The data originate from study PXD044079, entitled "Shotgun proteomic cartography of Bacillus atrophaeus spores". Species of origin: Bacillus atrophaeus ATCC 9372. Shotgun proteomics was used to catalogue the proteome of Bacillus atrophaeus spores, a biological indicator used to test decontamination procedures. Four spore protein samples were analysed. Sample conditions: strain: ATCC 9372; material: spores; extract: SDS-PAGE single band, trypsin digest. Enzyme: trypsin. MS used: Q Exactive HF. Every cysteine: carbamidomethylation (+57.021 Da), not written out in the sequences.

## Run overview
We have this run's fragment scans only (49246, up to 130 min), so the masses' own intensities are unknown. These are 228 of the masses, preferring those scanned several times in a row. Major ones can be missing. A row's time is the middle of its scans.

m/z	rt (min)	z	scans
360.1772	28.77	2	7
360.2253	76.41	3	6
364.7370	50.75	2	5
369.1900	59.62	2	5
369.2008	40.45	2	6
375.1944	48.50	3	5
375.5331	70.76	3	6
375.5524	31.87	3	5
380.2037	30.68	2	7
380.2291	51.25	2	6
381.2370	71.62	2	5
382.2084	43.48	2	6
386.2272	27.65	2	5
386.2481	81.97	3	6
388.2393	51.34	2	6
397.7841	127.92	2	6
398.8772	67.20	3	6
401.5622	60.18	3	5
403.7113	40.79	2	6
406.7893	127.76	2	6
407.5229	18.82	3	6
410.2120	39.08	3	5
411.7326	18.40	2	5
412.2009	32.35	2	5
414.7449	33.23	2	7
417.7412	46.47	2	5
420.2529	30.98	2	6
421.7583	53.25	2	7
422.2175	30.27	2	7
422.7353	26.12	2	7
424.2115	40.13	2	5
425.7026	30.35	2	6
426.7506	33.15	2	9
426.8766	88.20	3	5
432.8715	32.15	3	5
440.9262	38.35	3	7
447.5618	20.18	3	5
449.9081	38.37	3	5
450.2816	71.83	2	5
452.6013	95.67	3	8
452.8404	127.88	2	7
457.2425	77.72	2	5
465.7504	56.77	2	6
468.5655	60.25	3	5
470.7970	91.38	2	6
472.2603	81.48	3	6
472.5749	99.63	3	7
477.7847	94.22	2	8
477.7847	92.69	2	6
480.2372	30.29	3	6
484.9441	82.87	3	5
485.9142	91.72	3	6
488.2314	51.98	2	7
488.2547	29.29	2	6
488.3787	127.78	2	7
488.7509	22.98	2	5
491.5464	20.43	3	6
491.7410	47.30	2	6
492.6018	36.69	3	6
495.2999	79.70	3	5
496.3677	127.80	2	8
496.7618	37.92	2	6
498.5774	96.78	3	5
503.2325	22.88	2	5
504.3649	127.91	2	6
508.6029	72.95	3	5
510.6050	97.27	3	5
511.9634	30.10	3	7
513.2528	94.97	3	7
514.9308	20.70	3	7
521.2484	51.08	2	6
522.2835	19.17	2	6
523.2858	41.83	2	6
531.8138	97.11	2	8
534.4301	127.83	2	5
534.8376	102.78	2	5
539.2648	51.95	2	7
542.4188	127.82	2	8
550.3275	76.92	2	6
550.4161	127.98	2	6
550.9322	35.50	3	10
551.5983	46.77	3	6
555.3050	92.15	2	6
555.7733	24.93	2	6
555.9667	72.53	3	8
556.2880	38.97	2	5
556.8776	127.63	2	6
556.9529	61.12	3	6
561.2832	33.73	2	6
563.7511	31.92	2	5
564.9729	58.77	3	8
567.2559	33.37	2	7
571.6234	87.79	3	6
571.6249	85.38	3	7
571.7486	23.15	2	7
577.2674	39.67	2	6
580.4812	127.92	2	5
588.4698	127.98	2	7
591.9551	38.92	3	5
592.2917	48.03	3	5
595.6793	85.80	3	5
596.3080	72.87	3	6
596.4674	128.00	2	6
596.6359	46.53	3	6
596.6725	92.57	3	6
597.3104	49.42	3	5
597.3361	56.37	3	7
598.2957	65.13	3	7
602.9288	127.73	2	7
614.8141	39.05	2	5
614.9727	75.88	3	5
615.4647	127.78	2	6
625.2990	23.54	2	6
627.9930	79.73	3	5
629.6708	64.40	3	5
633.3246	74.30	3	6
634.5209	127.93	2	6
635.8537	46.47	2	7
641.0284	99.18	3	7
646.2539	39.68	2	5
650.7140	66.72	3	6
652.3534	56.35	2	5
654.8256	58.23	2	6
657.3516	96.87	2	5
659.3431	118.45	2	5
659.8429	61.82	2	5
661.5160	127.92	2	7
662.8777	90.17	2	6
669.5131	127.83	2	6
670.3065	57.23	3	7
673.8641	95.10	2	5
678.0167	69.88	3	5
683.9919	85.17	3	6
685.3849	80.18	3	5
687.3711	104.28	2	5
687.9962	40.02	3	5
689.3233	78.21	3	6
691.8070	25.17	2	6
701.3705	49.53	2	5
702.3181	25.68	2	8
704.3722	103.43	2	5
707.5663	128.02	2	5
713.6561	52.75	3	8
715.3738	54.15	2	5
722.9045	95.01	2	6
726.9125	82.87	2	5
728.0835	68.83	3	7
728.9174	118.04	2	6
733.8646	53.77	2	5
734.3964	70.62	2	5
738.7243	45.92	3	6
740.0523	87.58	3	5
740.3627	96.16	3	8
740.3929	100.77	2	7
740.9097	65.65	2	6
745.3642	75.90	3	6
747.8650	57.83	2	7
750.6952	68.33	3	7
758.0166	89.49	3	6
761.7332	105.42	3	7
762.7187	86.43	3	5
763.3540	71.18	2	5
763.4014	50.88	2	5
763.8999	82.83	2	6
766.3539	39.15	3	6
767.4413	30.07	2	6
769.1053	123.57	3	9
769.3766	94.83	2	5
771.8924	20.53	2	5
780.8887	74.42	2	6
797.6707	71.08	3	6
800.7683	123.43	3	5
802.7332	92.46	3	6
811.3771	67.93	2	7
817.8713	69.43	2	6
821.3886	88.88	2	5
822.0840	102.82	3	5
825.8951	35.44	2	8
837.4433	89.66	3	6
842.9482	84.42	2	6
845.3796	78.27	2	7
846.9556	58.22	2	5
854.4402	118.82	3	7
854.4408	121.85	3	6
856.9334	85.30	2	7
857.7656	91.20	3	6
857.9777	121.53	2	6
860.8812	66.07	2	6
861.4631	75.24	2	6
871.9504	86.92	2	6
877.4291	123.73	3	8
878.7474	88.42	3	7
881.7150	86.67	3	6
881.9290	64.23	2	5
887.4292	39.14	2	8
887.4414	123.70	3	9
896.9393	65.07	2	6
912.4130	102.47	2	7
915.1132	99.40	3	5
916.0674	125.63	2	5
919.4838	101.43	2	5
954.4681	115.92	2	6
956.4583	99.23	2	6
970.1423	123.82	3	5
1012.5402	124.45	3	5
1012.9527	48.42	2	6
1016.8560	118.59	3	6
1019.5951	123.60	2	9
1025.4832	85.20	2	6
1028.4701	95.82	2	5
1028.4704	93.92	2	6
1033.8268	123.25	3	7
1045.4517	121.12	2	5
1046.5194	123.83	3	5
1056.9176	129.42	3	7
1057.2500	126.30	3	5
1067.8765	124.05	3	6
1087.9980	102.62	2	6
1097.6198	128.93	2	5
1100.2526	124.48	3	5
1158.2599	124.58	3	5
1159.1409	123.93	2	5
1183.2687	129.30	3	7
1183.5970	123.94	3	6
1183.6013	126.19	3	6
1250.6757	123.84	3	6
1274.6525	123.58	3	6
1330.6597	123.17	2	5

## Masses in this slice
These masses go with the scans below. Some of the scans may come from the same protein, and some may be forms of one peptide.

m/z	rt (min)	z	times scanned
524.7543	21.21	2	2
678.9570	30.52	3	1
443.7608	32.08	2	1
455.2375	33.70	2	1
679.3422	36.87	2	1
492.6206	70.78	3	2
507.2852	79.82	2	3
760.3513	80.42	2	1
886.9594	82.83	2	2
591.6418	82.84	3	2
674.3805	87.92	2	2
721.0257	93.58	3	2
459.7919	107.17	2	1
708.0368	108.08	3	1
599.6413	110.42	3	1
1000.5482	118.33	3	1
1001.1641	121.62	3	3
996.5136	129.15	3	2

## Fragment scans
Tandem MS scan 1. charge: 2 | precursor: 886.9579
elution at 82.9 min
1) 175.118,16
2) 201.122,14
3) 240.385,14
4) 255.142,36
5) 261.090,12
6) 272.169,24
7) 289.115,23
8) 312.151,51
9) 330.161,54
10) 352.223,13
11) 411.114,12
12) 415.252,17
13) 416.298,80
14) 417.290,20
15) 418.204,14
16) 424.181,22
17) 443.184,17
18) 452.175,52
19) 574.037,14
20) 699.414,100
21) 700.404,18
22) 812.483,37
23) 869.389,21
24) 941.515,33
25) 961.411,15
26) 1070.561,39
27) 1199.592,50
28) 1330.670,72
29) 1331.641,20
Fragment assignments: 201.122 = b2; 261.090 = internal ME; 312.151 = b3-H2O; 330.161 = b3; 416.298 = y3; 699.414 = y6; 812.483 = y7; 961.411 = b8; 1070.561 = y9; 1330.670 = y11
Proposed peptide: ISEIMEEELPADIRK - good, 90%
From: Glycerol-3-phosphate dehydrogenase [NAD(P)+] (gpsA, A0ABM5LY45)

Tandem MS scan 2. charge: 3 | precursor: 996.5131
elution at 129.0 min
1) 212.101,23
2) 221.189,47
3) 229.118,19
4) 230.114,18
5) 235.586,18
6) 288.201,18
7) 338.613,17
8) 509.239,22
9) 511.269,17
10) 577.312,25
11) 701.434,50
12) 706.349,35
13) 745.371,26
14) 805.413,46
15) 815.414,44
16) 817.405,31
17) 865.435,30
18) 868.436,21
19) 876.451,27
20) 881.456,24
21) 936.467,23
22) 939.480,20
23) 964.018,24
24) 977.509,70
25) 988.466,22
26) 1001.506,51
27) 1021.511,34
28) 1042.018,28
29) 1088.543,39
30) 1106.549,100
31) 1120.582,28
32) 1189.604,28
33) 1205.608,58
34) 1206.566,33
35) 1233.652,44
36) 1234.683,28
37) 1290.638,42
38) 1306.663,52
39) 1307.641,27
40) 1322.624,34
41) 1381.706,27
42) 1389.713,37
Fragment assignments: 212.101 = internal QT-H2O; 229.118 = internal VE; 230.114 = internal QT; 511.269 = b9^2; 577.312 = y5; 706.349 = y6; 805.413 = y7; 868.436 = y16-NH3^2; 876.451 = y8; 977.509 = y9; 1021.511 = b9; 1088.543 = y10-H2O; 1106.549 = y10; 1120.582 = b10; 1205.608 = y11; 1233.652 = b11; 1306.663 = y12
Proposed peptide: MPITEALHQVLFNGQTVETAVESLMAR isolated at M+2 - good, 85%
From: Glycerol-3-phosphate dehydrogenase [NAD(P)+] (gpsA, A0ABM5LY45)

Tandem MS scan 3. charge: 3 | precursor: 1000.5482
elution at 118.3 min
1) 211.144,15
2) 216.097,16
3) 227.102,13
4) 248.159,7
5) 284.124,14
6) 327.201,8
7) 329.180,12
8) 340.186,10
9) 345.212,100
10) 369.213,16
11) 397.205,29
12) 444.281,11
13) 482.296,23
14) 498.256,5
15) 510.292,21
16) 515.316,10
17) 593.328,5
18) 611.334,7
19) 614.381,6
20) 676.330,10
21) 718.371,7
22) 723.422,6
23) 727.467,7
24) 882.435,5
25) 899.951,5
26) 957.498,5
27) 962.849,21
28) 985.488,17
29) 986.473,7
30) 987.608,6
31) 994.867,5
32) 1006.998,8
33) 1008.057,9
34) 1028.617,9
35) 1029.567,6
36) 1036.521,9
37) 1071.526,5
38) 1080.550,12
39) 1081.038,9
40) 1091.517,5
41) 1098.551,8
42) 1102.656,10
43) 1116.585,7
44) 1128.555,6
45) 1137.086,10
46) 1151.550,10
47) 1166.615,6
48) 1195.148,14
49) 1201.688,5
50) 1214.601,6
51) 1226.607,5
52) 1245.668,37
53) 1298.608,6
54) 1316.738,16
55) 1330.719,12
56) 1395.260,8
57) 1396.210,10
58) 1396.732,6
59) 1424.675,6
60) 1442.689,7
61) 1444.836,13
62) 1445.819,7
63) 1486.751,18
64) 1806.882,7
Fragment assignments: 211.144 = b2; 227.102 = internal PE; 248.159 = y2; 284.124 = internal PEG; 327.201 = y3-H2O; 329.180 = internal GITG; 340.186 = b3; 345.212 = y3; 369.213 = a4; 397.205 = b4; 444.281 = y4; 482.296 = a5; 498.256 = internal PEGIT; 510.292 = b5; 515.316 = y5; 593.328 = b6-H2O; 611.334 = b6; 614.381 = y6; 727.467 = y7; 899.951 = b17^2; 962.849 = y27^3; 985.488 = b10; 987.608 = y9; 994.867 = precursor-NH3^3; 1006.998 = b19^2; 1008.057 = y18^2; 1071.526 = b20-H2O^2; 1080.550 = b20^2; 1098.551 = b11; 1102.656 = y10; 1128.555 = b21-NH3^2; 1137.086 = b21^2; 1166.615 = y21^2; 1195.148 = y22^2; 1226.607 = b12; 1245.668 = y23^2; 1316.738 = y12; 1330.719 = y25^2; 1395.260 = y26^2; 1424.675 = b14-H2O; 1442.689 = b14; 1444.836 = y13
Proposed peptide: LPEGITGTTDLQESLKDVDFIIVAVPTK - good, 95%
From: Glycerol-3-phosphate dehydrogenase [NAD(P)+] (gpsA, A0ABM5LY45)

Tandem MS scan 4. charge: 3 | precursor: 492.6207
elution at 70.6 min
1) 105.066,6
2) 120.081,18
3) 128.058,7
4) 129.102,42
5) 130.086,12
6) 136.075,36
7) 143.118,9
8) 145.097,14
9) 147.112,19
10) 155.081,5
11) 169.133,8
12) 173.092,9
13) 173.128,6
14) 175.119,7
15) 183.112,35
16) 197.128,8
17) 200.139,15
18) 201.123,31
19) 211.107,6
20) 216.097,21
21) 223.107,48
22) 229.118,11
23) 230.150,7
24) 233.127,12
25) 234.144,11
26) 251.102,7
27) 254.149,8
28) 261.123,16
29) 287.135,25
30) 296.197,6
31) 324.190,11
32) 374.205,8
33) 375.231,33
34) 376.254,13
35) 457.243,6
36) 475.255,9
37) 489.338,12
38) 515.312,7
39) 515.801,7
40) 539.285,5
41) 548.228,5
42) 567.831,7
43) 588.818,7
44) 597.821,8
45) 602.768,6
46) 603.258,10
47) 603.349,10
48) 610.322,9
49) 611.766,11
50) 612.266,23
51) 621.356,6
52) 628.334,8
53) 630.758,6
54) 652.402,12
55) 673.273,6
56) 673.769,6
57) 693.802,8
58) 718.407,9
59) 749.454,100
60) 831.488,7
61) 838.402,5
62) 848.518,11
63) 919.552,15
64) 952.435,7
Fragment assignments: 129.102 = y1-H2O; 130.086 = y1-NH3; 136.075 = Y immonium; 147.112 = y1; 169.133 = internal VP-CO; 197.128 = internal VP; 201.123 = a2; 211.107 = b2-H2O; 216.097 = internal SQ; 229.118 = b2; 230.150 = internal TK; 233.127 = internal PY-CO; 261.123 = internal PY; 287.135 = internal SQA; 324.190 = b3-H2O; 374.205 = internal PYI; 375.231 = y6^2; 376.254 = y3; 475.255 = internal PYIT; 489.338 = y4; 515.312 = y9-H2O^2; 515.801 = y9-NH3^2; 539.285 = b5-H2O; 567.831 = y10^2; 603.349 = internal PYITK; 610.322 = b6-H2O; 628.334 = b6; 652.402 = y5; 749.454 = y6; 831.488 = y7-NH3; 848.518 = y7; 919.552 = y8
Proposed peptide: EVLSQAVPYITKK - firm, 99%
From: Glycerol-3-phosphate dehydrogenase [NAD(P)+] (gpsA, A0ABM5LY45)

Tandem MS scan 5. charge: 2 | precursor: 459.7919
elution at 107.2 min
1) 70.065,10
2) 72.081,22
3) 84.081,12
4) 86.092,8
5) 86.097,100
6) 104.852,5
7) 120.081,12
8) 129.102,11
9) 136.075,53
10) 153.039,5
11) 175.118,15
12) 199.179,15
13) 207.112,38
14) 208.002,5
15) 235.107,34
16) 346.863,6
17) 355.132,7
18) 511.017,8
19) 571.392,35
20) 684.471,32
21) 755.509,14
Fragment assignments: 86.097 = L/I immonium; 136.075 = Y immonium; 175.118 = y1; 207.112 = a2; 235.107 = b2; 571.392 = y5; 684.471 = y6; 755.509 = y7
Proposed peptide: YAILGLLR - firm, 99%
From: PadR (BATR1942_01745, A0ABM5LU52)

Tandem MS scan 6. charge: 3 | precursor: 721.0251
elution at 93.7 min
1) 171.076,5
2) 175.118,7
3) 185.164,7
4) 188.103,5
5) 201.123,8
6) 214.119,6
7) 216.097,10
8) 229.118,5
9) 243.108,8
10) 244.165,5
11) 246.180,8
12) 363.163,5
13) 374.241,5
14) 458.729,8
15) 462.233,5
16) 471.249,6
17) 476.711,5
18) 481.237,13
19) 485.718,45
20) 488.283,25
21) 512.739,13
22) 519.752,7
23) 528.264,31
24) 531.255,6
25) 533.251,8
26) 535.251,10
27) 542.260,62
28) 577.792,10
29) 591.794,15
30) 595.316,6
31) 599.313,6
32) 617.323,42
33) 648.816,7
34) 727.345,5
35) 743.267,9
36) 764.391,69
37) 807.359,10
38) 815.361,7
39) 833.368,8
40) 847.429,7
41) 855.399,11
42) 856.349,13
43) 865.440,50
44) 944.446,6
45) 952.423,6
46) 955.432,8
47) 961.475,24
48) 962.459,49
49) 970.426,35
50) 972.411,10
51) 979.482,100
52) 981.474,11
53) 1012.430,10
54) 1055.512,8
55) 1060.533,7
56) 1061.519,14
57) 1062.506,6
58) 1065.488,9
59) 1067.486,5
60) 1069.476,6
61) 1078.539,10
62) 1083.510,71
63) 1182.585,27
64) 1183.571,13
Fragment assignments: 188.103 = internal NT-CO; 201.123 = internal DL-CO; 214.119 = internal VN; 216.097 = internal NT; 229.118 = internal DL; 243.108 = internal NQ; 246.180 = y2; 363.163 = internal NTF; 374.241 = y3; 462.233 = internal VNTF; 476.711 = b8-H2O^2; 481.237 = y8-H2O^2; 485.718 = b8^2; 488.283 = y4; 533.251 = b9-H2O^2; 542.260 = b9^2; 591.794 = b10^2; 595.316 = b5; 599.313 = y5-H2O; 617.323 = y5; 648.816 = b11^2; 764.391 = y6; 847.429 = y7-H2O; 855.399 = b7; 865.440 = y7; 952.423 = b8-H2O; 961.475 = y8-H2O; 962.459 = y8-NH3; 970.426 = b8; 979.482 = y8; 1055.512 = a9; 1060.533 = y9-H2O; 1061.519 = y9-NH3; 1083.510 = b9; 1182.585 = b10
Proposed peptide: VKTHEMEDLVNTFENQVK - firm, 99%
From: Glycerol-3-phosphate dehydrogenase [NAD(P)+] (gpsA, A0ABM5LY45)

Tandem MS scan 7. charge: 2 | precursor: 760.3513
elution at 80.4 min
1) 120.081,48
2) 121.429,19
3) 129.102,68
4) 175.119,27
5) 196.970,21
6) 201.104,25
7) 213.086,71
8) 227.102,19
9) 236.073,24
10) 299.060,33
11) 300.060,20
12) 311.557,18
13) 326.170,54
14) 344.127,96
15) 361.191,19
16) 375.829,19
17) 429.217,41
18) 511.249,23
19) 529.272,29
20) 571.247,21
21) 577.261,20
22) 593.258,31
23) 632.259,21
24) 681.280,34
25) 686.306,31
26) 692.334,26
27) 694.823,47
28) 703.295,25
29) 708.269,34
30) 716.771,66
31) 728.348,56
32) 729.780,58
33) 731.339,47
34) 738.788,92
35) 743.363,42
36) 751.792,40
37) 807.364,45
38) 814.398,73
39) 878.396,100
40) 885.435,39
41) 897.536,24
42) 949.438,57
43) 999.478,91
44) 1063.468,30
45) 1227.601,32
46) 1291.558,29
Fragment assignments: 175.119 = y1; 201.104 = a2; 326.170 = internal PDL; 344.127 = b3; 511.249 = internal PDLNA; 529.272 = y5-CH4SO; 571.247 = b5; 593.258 = y5; 686.306 = y13-NH3^2; 692.334 = y6; 694.823 = y13^2; 728.348 = precursor-CH4SO^2; 743.363 = y7-CH4SO; 807.364 = y7; 814.398 = y8-CH4SO; 878.396 = y8; 885.435 = y9-CH4SO; 949.438 = y9; 999.478 = y10-CH4SO; 1063.468 = y10
Proposed peptide: MPDLNAADVEAAM[Oxidation]R - firm, 99%
From: Large ribosomal subunit protein uL11 (rplK, A0ABN3ZGS2)

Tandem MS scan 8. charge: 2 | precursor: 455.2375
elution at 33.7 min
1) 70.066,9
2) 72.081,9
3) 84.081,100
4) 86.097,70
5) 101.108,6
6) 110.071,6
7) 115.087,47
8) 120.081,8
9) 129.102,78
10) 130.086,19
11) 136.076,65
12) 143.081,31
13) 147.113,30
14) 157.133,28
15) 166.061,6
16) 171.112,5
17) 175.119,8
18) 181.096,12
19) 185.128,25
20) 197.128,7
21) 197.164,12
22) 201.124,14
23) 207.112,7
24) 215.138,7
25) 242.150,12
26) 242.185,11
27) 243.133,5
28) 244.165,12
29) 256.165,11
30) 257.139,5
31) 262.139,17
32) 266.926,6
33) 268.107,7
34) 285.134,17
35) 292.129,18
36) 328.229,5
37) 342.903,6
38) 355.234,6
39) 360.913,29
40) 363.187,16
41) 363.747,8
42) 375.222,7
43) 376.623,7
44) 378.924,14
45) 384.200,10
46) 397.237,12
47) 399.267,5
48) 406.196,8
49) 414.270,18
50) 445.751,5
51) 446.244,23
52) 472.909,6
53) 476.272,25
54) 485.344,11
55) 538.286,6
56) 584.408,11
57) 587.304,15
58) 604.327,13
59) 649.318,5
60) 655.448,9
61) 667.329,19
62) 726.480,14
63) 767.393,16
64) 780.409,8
Fragment assignments: 84.081 = K-NH3 immonium; 86.097 = L/I immonium; 101.108 = K immonium; 115.087 = a2; 129.102 = y1-H2O; 130.086 = y1-NH3; 136.076 = Y immonium; 143.081 = b2; 147.113 = y1; 363.187 = y3; 384.200 = y6^2; 476.272 = y4; 587.304 = y5-NH3; 604.327 = y5; 767.393 = y6
Proposed peptide: AAYQLSEK - firm, 99%
From: Glycerol-3-phosphate dehydrogenase [NAD(P)+] (gpsA, A0ABM5LY45)
Probable co-eluting peptide: KIEYLDK/2 at m/z 454.76, with 242.185 = b2; 262.139 = y2; 375.222 = y3; 538.286 = y4; 667.329 = y5; 780.409 = y6

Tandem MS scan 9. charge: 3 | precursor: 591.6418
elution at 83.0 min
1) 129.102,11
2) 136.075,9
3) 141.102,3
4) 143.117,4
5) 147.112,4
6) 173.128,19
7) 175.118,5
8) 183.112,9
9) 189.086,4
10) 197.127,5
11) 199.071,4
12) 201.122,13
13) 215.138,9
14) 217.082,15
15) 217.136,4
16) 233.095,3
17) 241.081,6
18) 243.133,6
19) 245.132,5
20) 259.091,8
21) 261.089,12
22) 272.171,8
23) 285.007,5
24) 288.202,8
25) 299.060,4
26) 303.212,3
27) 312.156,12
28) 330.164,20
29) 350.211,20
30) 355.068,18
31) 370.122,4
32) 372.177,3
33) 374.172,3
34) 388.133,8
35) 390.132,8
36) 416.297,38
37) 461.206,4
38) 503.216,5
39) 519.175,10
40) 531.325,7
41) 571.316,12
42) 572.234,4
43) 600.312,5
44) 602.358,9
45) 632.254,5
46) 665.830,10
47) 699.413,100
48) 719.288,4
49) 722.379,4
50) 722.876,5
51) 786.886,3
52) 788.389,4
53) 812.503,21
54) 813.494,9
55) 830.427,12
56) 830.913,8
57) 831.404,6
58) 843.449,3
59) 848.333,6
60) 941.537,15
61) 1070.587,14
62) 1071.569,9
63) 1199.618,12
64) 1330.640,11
Same neutral mass as scan 1, at another charge and at about the same time. Shared peaks include scan 1's b2, b3, y3 and y6.
Fragment assignments: 129.102 = y1-H2O; 147.112 = y1; 173.128 = a2; 183.112 = b2-H2O; 189.086 = internal SE-CO; 199.071 = internal SE-H2O; 201.122 = b2; 215.138 = internal EI-CO; 217.082 = internal SE; 217.136 = internal IM-CO; 233.095 = internal ME-CO; 241.081 = internal EE-H2O; 243.133 = internal EI; 245.132 = internal IM; 259.091 = internal EE; 261.089 = internal ME; 303.212 = y2; 312.156 = b3-H2O; 330.164 = b3; 350.211 = y6^2; 370.122 = internal EEE-H2O; 372.177 = internal EEL; 374.172 = internal EIM; 388.133 = internal EEE; 390.132 = internal MEE; 416.297 = y3; 461.206 = internal SEIM; 503.216 = internal EIME; 519.175 = internal MEEE; 531.325 = y4; 600.312 = y10^2; 602.358 = y5; 665.830 = y11^2; 699.413 = y6; 722.379 = y12^2; 722.876 = y12^2 iso1; 786.886 = y13^2; 812.503 = y7; 830.427 = y14^2; 941.537 = y8; 1070.587 = y9; 1199.618 = y10
Proposed peptide: ISEIMEEELPADIRK - firm, 99%
From: Glycerol-3-phosphate dehydrogenase [NAD(P)+] (gpsA, A0ABM5LY45)

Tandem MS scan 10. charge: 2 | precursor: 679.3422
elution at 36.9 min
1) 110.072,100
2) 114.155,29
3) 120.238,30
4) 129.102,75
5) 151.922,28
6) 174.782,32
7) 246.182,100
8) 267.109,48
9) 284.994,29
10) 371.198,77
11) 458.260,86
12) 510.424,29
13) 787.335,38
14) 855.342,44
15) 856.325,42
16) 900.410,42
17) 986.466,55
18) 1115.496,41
Fragment assignments: 110.072 = H immonium; 129.102 = y1-H2O; 246.182 = y2; 267.109 = b2; 458.260 = y4; 787.335 = b6; 900.410 = b7
Proposed peptide: HENKDYLPDVK - good, 90%
From: Glycerol-3-phosphate dehydrogenase [NAD(P)+] (gpsA, A0ABM5LY45)

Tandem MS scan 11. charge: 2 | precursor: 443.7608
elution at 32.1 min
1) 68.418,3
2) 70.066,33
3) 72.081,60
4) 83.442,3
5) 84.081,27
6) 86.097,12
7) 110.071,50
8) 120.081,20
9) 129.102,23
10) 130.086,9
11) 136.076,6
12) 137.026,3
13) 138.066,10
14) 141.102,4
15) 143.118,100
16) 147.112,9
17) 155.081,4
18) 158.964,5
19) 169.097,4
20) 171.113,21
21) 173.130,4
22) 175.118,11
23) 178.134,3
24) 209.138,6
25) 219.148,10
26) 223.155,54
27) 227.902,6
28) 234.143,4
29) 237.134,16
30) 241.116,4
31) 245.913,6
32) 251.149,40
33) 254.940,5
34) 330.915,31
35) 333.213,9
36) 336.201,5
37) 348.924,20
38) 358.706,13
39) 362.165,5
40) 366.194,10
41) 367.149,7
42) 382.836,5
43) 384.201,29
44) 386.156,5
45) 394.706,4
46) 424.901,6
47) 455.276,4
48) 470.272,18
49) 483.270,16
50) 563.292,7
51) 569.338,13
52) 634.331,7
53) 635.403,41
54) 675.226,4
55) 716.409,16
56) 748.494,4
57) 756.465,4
Fragment assignments: 72.081 = V immonium; 84.081 = K-NH3 immonium; 110.071 = H immonium; 120.081 = F immonium; 129.102 = y1-H2O; 130.086 = y1-NH3; 143.118 = a2; 147.112 = y1; 171.113 = b2; 234.143 = y2; 333.213 = y3; 336.201 = internal VHV; 358.706 = y6^2; 384.201 = internal FVH; 470.272 = y4; 483.270 = internal VFVH; 569.338 = y5; 716.409 = y6
Proposed peptide: AVFVHVSK - firm, 99%
From: Glycerol-3-phosphate dehydrogenase [NAD(P)+] (gpsA, A0ABM5LY45)

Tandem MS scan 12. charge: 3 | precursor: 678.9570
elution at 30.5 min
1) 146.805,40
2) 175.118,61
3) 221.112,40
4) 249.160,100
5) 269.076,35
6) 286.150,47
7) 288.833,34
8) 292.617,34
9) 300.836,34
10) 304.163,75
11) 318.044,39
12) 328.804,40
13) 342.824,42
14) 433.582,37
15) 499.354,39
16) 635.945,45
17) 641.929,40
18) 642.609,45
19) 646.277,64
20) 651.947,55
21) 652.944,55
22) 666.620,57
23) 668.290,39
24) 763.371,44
Fragment assignments: none made
Proposed peptide: unknown

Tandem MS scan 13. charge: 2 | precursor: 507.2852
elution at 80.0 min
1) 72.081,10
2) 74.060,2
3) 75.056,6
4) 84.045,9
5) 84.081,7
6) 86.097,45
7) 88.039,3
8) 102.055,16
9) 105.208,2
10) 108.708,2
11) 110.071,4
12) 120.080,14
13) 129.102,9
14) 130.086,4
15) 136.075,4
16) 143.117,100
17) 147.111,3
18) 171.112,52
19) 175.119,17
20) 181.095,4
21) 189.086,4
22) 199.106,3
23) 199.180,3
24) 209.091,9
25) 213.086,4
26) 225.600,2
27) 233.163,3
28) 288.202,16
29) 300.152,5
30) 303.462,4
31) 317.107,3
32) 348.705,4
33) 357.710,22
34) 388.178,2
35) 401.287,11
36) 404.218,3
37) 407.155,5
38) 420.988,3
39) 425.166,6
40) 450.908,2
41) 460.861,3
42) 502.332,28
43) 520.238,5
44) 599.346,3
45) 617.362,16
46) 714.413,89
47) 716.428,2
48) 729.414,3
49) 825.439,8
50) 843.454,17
Fragment assignments: 74.060 = T immonium; 84.045 = E-H2O immonium; 86.097 = L/I immonium; 88.039 = D immonium; 102.055 = E immonium; 143.117 = a2; 171.112 = b2; 175.119 = y1; 213.086 = internal PD; 288.202 = y2; 300.152 = b3; 348.705 = y6-H2O^2; 357.710 = y6^2; 401.287 = y3; 502.332 = y4; 599.346 = y5-H2O; 617.362 = y5; 714.413 = y6; 825.439 = y7-H2O; 843.454 = y7
Proposed peptide: GIEPDTLLR - firm, 99%
From: Glycerol-3-phosphate dehydrogenase [NAD(P)+] (gpsA, A0ABM5LY45)

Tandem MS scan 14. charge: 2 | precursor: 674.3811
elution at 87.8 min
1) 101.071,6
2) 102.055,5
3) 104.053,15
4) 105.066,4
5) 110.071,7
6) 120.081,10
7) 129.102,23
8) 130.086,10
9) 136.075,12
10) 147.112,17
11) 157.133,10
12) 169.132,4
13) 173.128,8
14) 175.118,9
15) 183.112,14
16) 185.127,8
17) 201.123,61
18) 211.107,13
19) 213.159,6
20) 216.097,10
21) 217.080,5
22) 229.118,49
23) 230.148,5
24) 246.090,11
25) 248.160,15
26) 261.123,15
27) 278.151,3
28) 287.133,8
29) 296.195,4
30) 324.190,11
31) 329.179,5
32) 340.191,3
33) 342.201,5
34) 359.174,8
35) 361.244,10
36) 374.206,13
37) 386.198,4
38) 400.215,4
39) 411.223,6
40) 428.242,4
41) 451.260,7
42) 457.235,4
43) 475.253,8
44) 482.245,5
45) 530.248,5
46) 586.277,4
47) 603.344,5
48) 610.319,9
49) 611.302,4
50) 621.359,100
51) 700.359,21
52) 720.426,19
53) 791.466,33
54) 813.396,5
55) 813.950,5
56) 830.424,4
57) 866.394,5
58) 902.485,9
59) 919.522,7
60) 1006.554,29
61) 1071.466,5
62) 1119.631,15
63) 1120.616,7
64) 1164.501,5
Relative to scan 4, the neutral mass is about 128.09 Da lighter. Shared peaks include that scan's b2 and y1. Shifted by that mass: that scan's y3 to 248.160 (y2 here), y4 to 361.244 (y3 here), y6 to 621.359 (y5 here), y7 to 720.426 (y6 here), y8 to 791.466 (y7 here).
Fragment assignments: 101.071 = Q immonium; 102.055 = a1; 129.102 = y1-H2O; 130.086 = y1-NH3; 136.075 = Y immonium; 147.112 = y1; 201.123 = a2; 211.107 = b2-H2O; 213.159 = internal VL; 216.097 = internal SQ; 229.118 = b2; 230.148 = y2-H2O; 248.160 = y2; 261.123 = internal PY; 287.133 = internal SQA; 324.190 = b3-H2O; 329.179 = internal LSQ; 342.201 = b3; 361.244 = y3; 374.206 = internal PYI; 400.215 = internal LSQA; 411.223 = b4-H2O; 451.260 = y8-H2O^2; 475.253 = internal PYIT; 603.344 = y5-H2O; 610.319 = b6-H2O; 611.302 = b6-NH3; 621.359 = y5; 720.426 = y6; 791.466 = y7; 919.522 = y8; 1006.554 = y9; 1119.631 = y10
Proposed peptide: EVLSQAVPYITK - firm, 99%
From: Glycerol-3-phosphate dehydrogenase [NAD(P)+] (gpsA, A0ABM5LY45)

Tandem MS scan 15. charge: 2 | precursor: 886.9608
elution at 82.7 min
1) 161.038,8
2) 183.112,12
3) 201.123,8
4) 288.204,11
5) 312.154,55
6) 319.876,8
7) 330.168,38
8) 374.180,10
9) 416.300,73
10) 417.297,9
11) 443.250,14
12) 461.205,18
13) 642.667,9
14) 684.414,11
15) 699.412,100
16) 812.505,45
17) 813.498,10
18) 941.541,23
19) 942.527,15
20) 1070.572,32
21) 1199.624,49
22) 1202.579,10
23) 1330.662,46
Same neutral mass as scan 9, at another charge and at about the same time. Shared peaks include scan 9's b2, b3, y3, y6, y7, y8, y9 and y10.
Fragment assignments: 183.112 = b2-H2O; 201.123 = b2; 312.154 = b3-H2O; 330.168 = b3; 416.300 = y3; 443.250 = b4; 461.205 = internal SEIM; 699.412 = y6; 812.505 = y7; 941.541 = y8; 1070.572 = y9; 1199.624 = y10; 1330.662 = y11
Proposed peptide: ISEIMEEELPADIRK - firm, 99%
From: Glycerol-3-phosphate dehydrogenase [NAD(P)+] (gpsA, A0ABM5LY45)

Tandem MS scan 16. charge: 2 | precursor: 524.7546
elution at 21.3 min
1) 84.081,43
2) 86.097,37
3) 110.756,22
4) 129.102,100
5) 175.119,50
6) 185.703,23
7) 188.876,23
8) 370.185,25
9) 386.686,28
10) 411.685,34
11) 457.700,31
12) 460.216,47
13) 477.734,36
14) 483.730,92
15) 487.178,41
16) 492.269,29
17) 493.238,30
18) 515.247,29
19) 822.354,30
Fragment assignments: none made
Proposed peptide: unassigned

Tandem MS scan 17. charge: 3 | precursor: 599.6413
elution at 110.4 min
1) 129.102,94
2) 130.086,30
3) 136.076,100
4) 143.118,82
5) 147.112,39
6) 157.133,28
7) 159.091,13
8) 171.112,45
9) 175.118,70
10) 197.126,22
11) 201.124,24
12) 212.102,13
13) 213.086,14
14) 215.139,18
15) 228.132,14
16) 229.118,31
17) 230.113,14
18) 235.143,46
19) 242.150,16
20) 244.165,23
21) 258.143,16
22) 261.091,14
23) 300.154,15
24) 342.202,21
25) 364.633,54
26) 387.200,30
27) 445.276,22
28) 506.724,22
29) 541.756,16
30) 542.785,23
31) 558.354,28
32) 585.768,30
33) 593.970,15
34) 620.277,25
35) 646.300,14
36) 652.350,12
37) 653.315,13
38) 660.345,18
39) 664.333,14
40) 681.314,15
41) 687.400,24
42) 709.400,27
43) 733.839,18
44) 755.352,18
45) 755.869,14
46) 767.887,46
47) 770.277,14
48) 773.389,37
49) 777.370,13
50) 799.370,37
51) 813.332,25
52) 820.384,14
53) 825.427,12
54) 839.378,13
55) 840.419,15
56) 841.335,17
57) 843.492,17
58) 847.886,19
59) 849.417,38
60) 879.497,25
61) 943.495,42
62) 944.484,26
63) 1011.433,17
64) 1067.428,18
Fragment assignments: 129.102 = y1-H2O; 130.086 = y1-NH3; 136.076 = Y immonium; 147.112 = y1; 228.132 = internal IGG; 235.143 = a2; 242.150 = internal GAL; 300.154 = internal EIG; 342.202 = internal VEI; 445.276 = y5; 558.354 = y6; 593.970 = precursor-NH3^3; 660.345 = y13^2; 687.400 = y7; 767.887 = y15^2; 840.419 = y16-H2O^2; 841.335 = b7; 843.492 = y9; 849.417 = y16^2; 1011.433 = b9
Proposed peptide: VYTNPDIIGVEIGGALK, carrying a calcium ion in place of two protons (+37.947 Da) at an undetermined site - good, 90%
From: Glycerol-3-phosphate dehydrogenase [NAD(P)+] (gpsA, A0ABM5LY45)

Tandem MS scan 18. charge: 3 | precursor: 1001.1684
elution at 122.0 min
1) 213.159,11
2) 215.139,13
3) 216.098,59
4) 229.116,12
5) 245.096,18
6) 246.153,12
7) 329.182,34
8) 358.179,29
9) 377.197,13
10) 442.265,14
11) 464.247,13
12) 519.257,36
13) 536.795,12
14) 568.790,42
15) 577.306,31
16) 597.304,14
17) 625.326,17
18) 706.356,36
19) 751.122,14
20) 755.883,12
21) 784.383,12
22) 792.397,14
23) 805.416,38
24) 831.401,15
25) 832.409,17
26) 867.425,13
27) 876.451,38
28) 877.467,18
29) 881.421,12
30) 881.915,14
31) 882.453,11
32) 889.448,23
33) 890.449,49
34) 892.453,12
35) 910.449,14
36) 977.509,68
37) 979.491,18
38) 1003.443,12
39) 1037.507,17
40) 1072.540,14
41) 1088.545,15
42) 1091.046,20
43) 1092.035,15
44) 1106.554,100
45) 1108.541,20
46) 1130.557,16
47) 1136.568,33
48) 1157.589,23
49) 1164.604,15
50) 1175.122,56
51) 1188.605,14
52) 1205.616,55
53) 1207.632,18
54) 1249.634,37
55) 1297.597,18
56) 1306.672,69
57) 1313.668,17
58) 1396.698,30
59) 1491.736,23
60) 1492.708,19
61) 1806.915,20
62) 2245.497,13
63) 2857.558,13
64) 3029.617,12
Fragment assignments: 213.159 = internal VL; 215.139 = internal IT; 229.116 = internal VE; 245.096 = b2; 246.153 = y2; 329.182 = internal QTV; 358.179 = b3; 377.197 = y3; 519.257 = b9^2; 568.790 = b10^2; 577.306 = y5; 625.326 = b11^2; 706.356 = y6; 755.883 = b13^2; 805.416 = y7; 876.451 = y8; 890.449 = b16-NH3^2; 977.509 = y9; 1037.507 = b9; 1088.545 = y10-H2O; 1106.554 = y10; 1136.568 = b10; 1188.605 = y11-NH3; 1205.616 = y11; 1207.632 = y22^2; 1306.672 = y12; 1313.668 = y24-H2O^2; 1491.736 = y14
Proposed peptide: M[Oxidation]PITEALHQVLFNGQTVETAVESLMAR - good, 90%
From: Glycerol-3-phosphate dehydrogenase [NAD(P)+] (gpsA, A0ABM5LY45)

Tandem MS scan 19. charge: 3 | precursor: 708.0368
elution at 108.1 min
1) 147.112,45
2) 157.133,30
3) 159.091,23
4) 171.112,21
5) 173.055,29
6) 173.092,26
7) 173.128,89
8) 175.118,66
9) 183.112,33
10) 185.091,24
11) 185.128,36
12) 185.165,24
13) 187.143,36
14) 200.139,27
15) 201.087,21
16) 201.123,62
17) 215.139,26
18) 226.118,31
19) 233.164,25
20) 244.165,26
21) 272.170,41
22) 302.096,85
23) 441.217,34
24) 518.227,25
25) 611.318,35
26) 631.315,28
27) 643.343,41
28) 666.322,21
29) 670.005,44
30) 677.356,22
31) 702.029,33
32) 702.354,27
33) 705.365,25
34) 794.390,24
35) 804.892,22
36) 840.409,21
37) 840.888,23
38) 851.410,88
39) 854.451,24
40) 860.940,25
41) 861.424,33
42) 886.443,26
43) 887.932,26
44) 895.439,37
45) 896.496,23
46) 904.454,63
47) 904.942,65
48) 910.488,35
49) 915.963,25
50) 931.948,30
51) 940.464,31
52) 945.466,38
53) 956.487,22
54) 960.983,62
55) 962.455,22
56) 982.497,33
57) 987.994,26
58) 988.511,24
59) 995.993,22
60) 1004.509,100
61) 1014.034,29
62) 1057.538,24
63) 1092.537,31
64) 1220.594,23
Fragment assignments: none made
Proposed peptide: no peptide assigned

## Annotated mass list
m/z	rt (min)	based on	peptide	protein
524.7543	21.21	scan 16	not assigned	-
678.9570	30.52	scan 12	not assigned	-
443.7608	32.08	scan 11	AVFVHVSK	gpsA
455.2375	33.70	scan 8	AAYQLSEK	gpsA
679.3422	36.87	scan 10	HENKDYLPDVK	gpsA
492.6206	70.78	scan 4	EVLSQAVPYITKK	gpsA
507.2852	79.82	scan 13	GIEPDTLLR	gpsA
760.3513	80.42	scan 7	MPDLNAADVEAAM[Oxidation]R	rplK
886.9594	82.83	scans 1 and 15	ISEIMEEELPADIRK	gpsA
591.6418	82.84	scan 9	ISEIMEEELPADIRK	gpsA
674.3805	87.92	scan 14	EVLSQAVPYITK	gpsA
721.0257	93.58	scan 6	VKTHEMEDLVNTFENQVK	gpsA
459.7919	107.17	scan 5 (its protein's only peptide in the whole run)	YAILGLLR	PadR (A0ABM5LU52) (rests on one peptide)
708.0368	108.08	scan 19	not assigned	-
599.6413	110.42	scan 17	VYTNPDIIGVEIGGALK with a calcium ion in place of two protons (+37.947 Da); the site is not settled	gpsA
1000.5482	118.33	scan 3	LPEGITGTTDLQESLKDVDFIIVAVPTK	gpsA
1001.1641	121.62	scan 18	M[Oxidation]PITEALHQVLFNGQTVETAVESLMAR	gpsA
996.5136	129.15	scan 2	MPITEALHQVLFNGQTVETAVESLMAR isolated at M+2	gpsA

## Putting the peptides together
- Scans 1, 2, 3, 4, 6, 8, 9, 10, 11, 13, 14, 15, 17 and 18: 11 peptides of Glycerol-3-phosphate dehydrogenase [NAD(P)+] (gpsA, A0ABM5LY45). These scans cover residues 44-82, 86-130, 176-192, 289-296 and 301-345 of its 345 residues.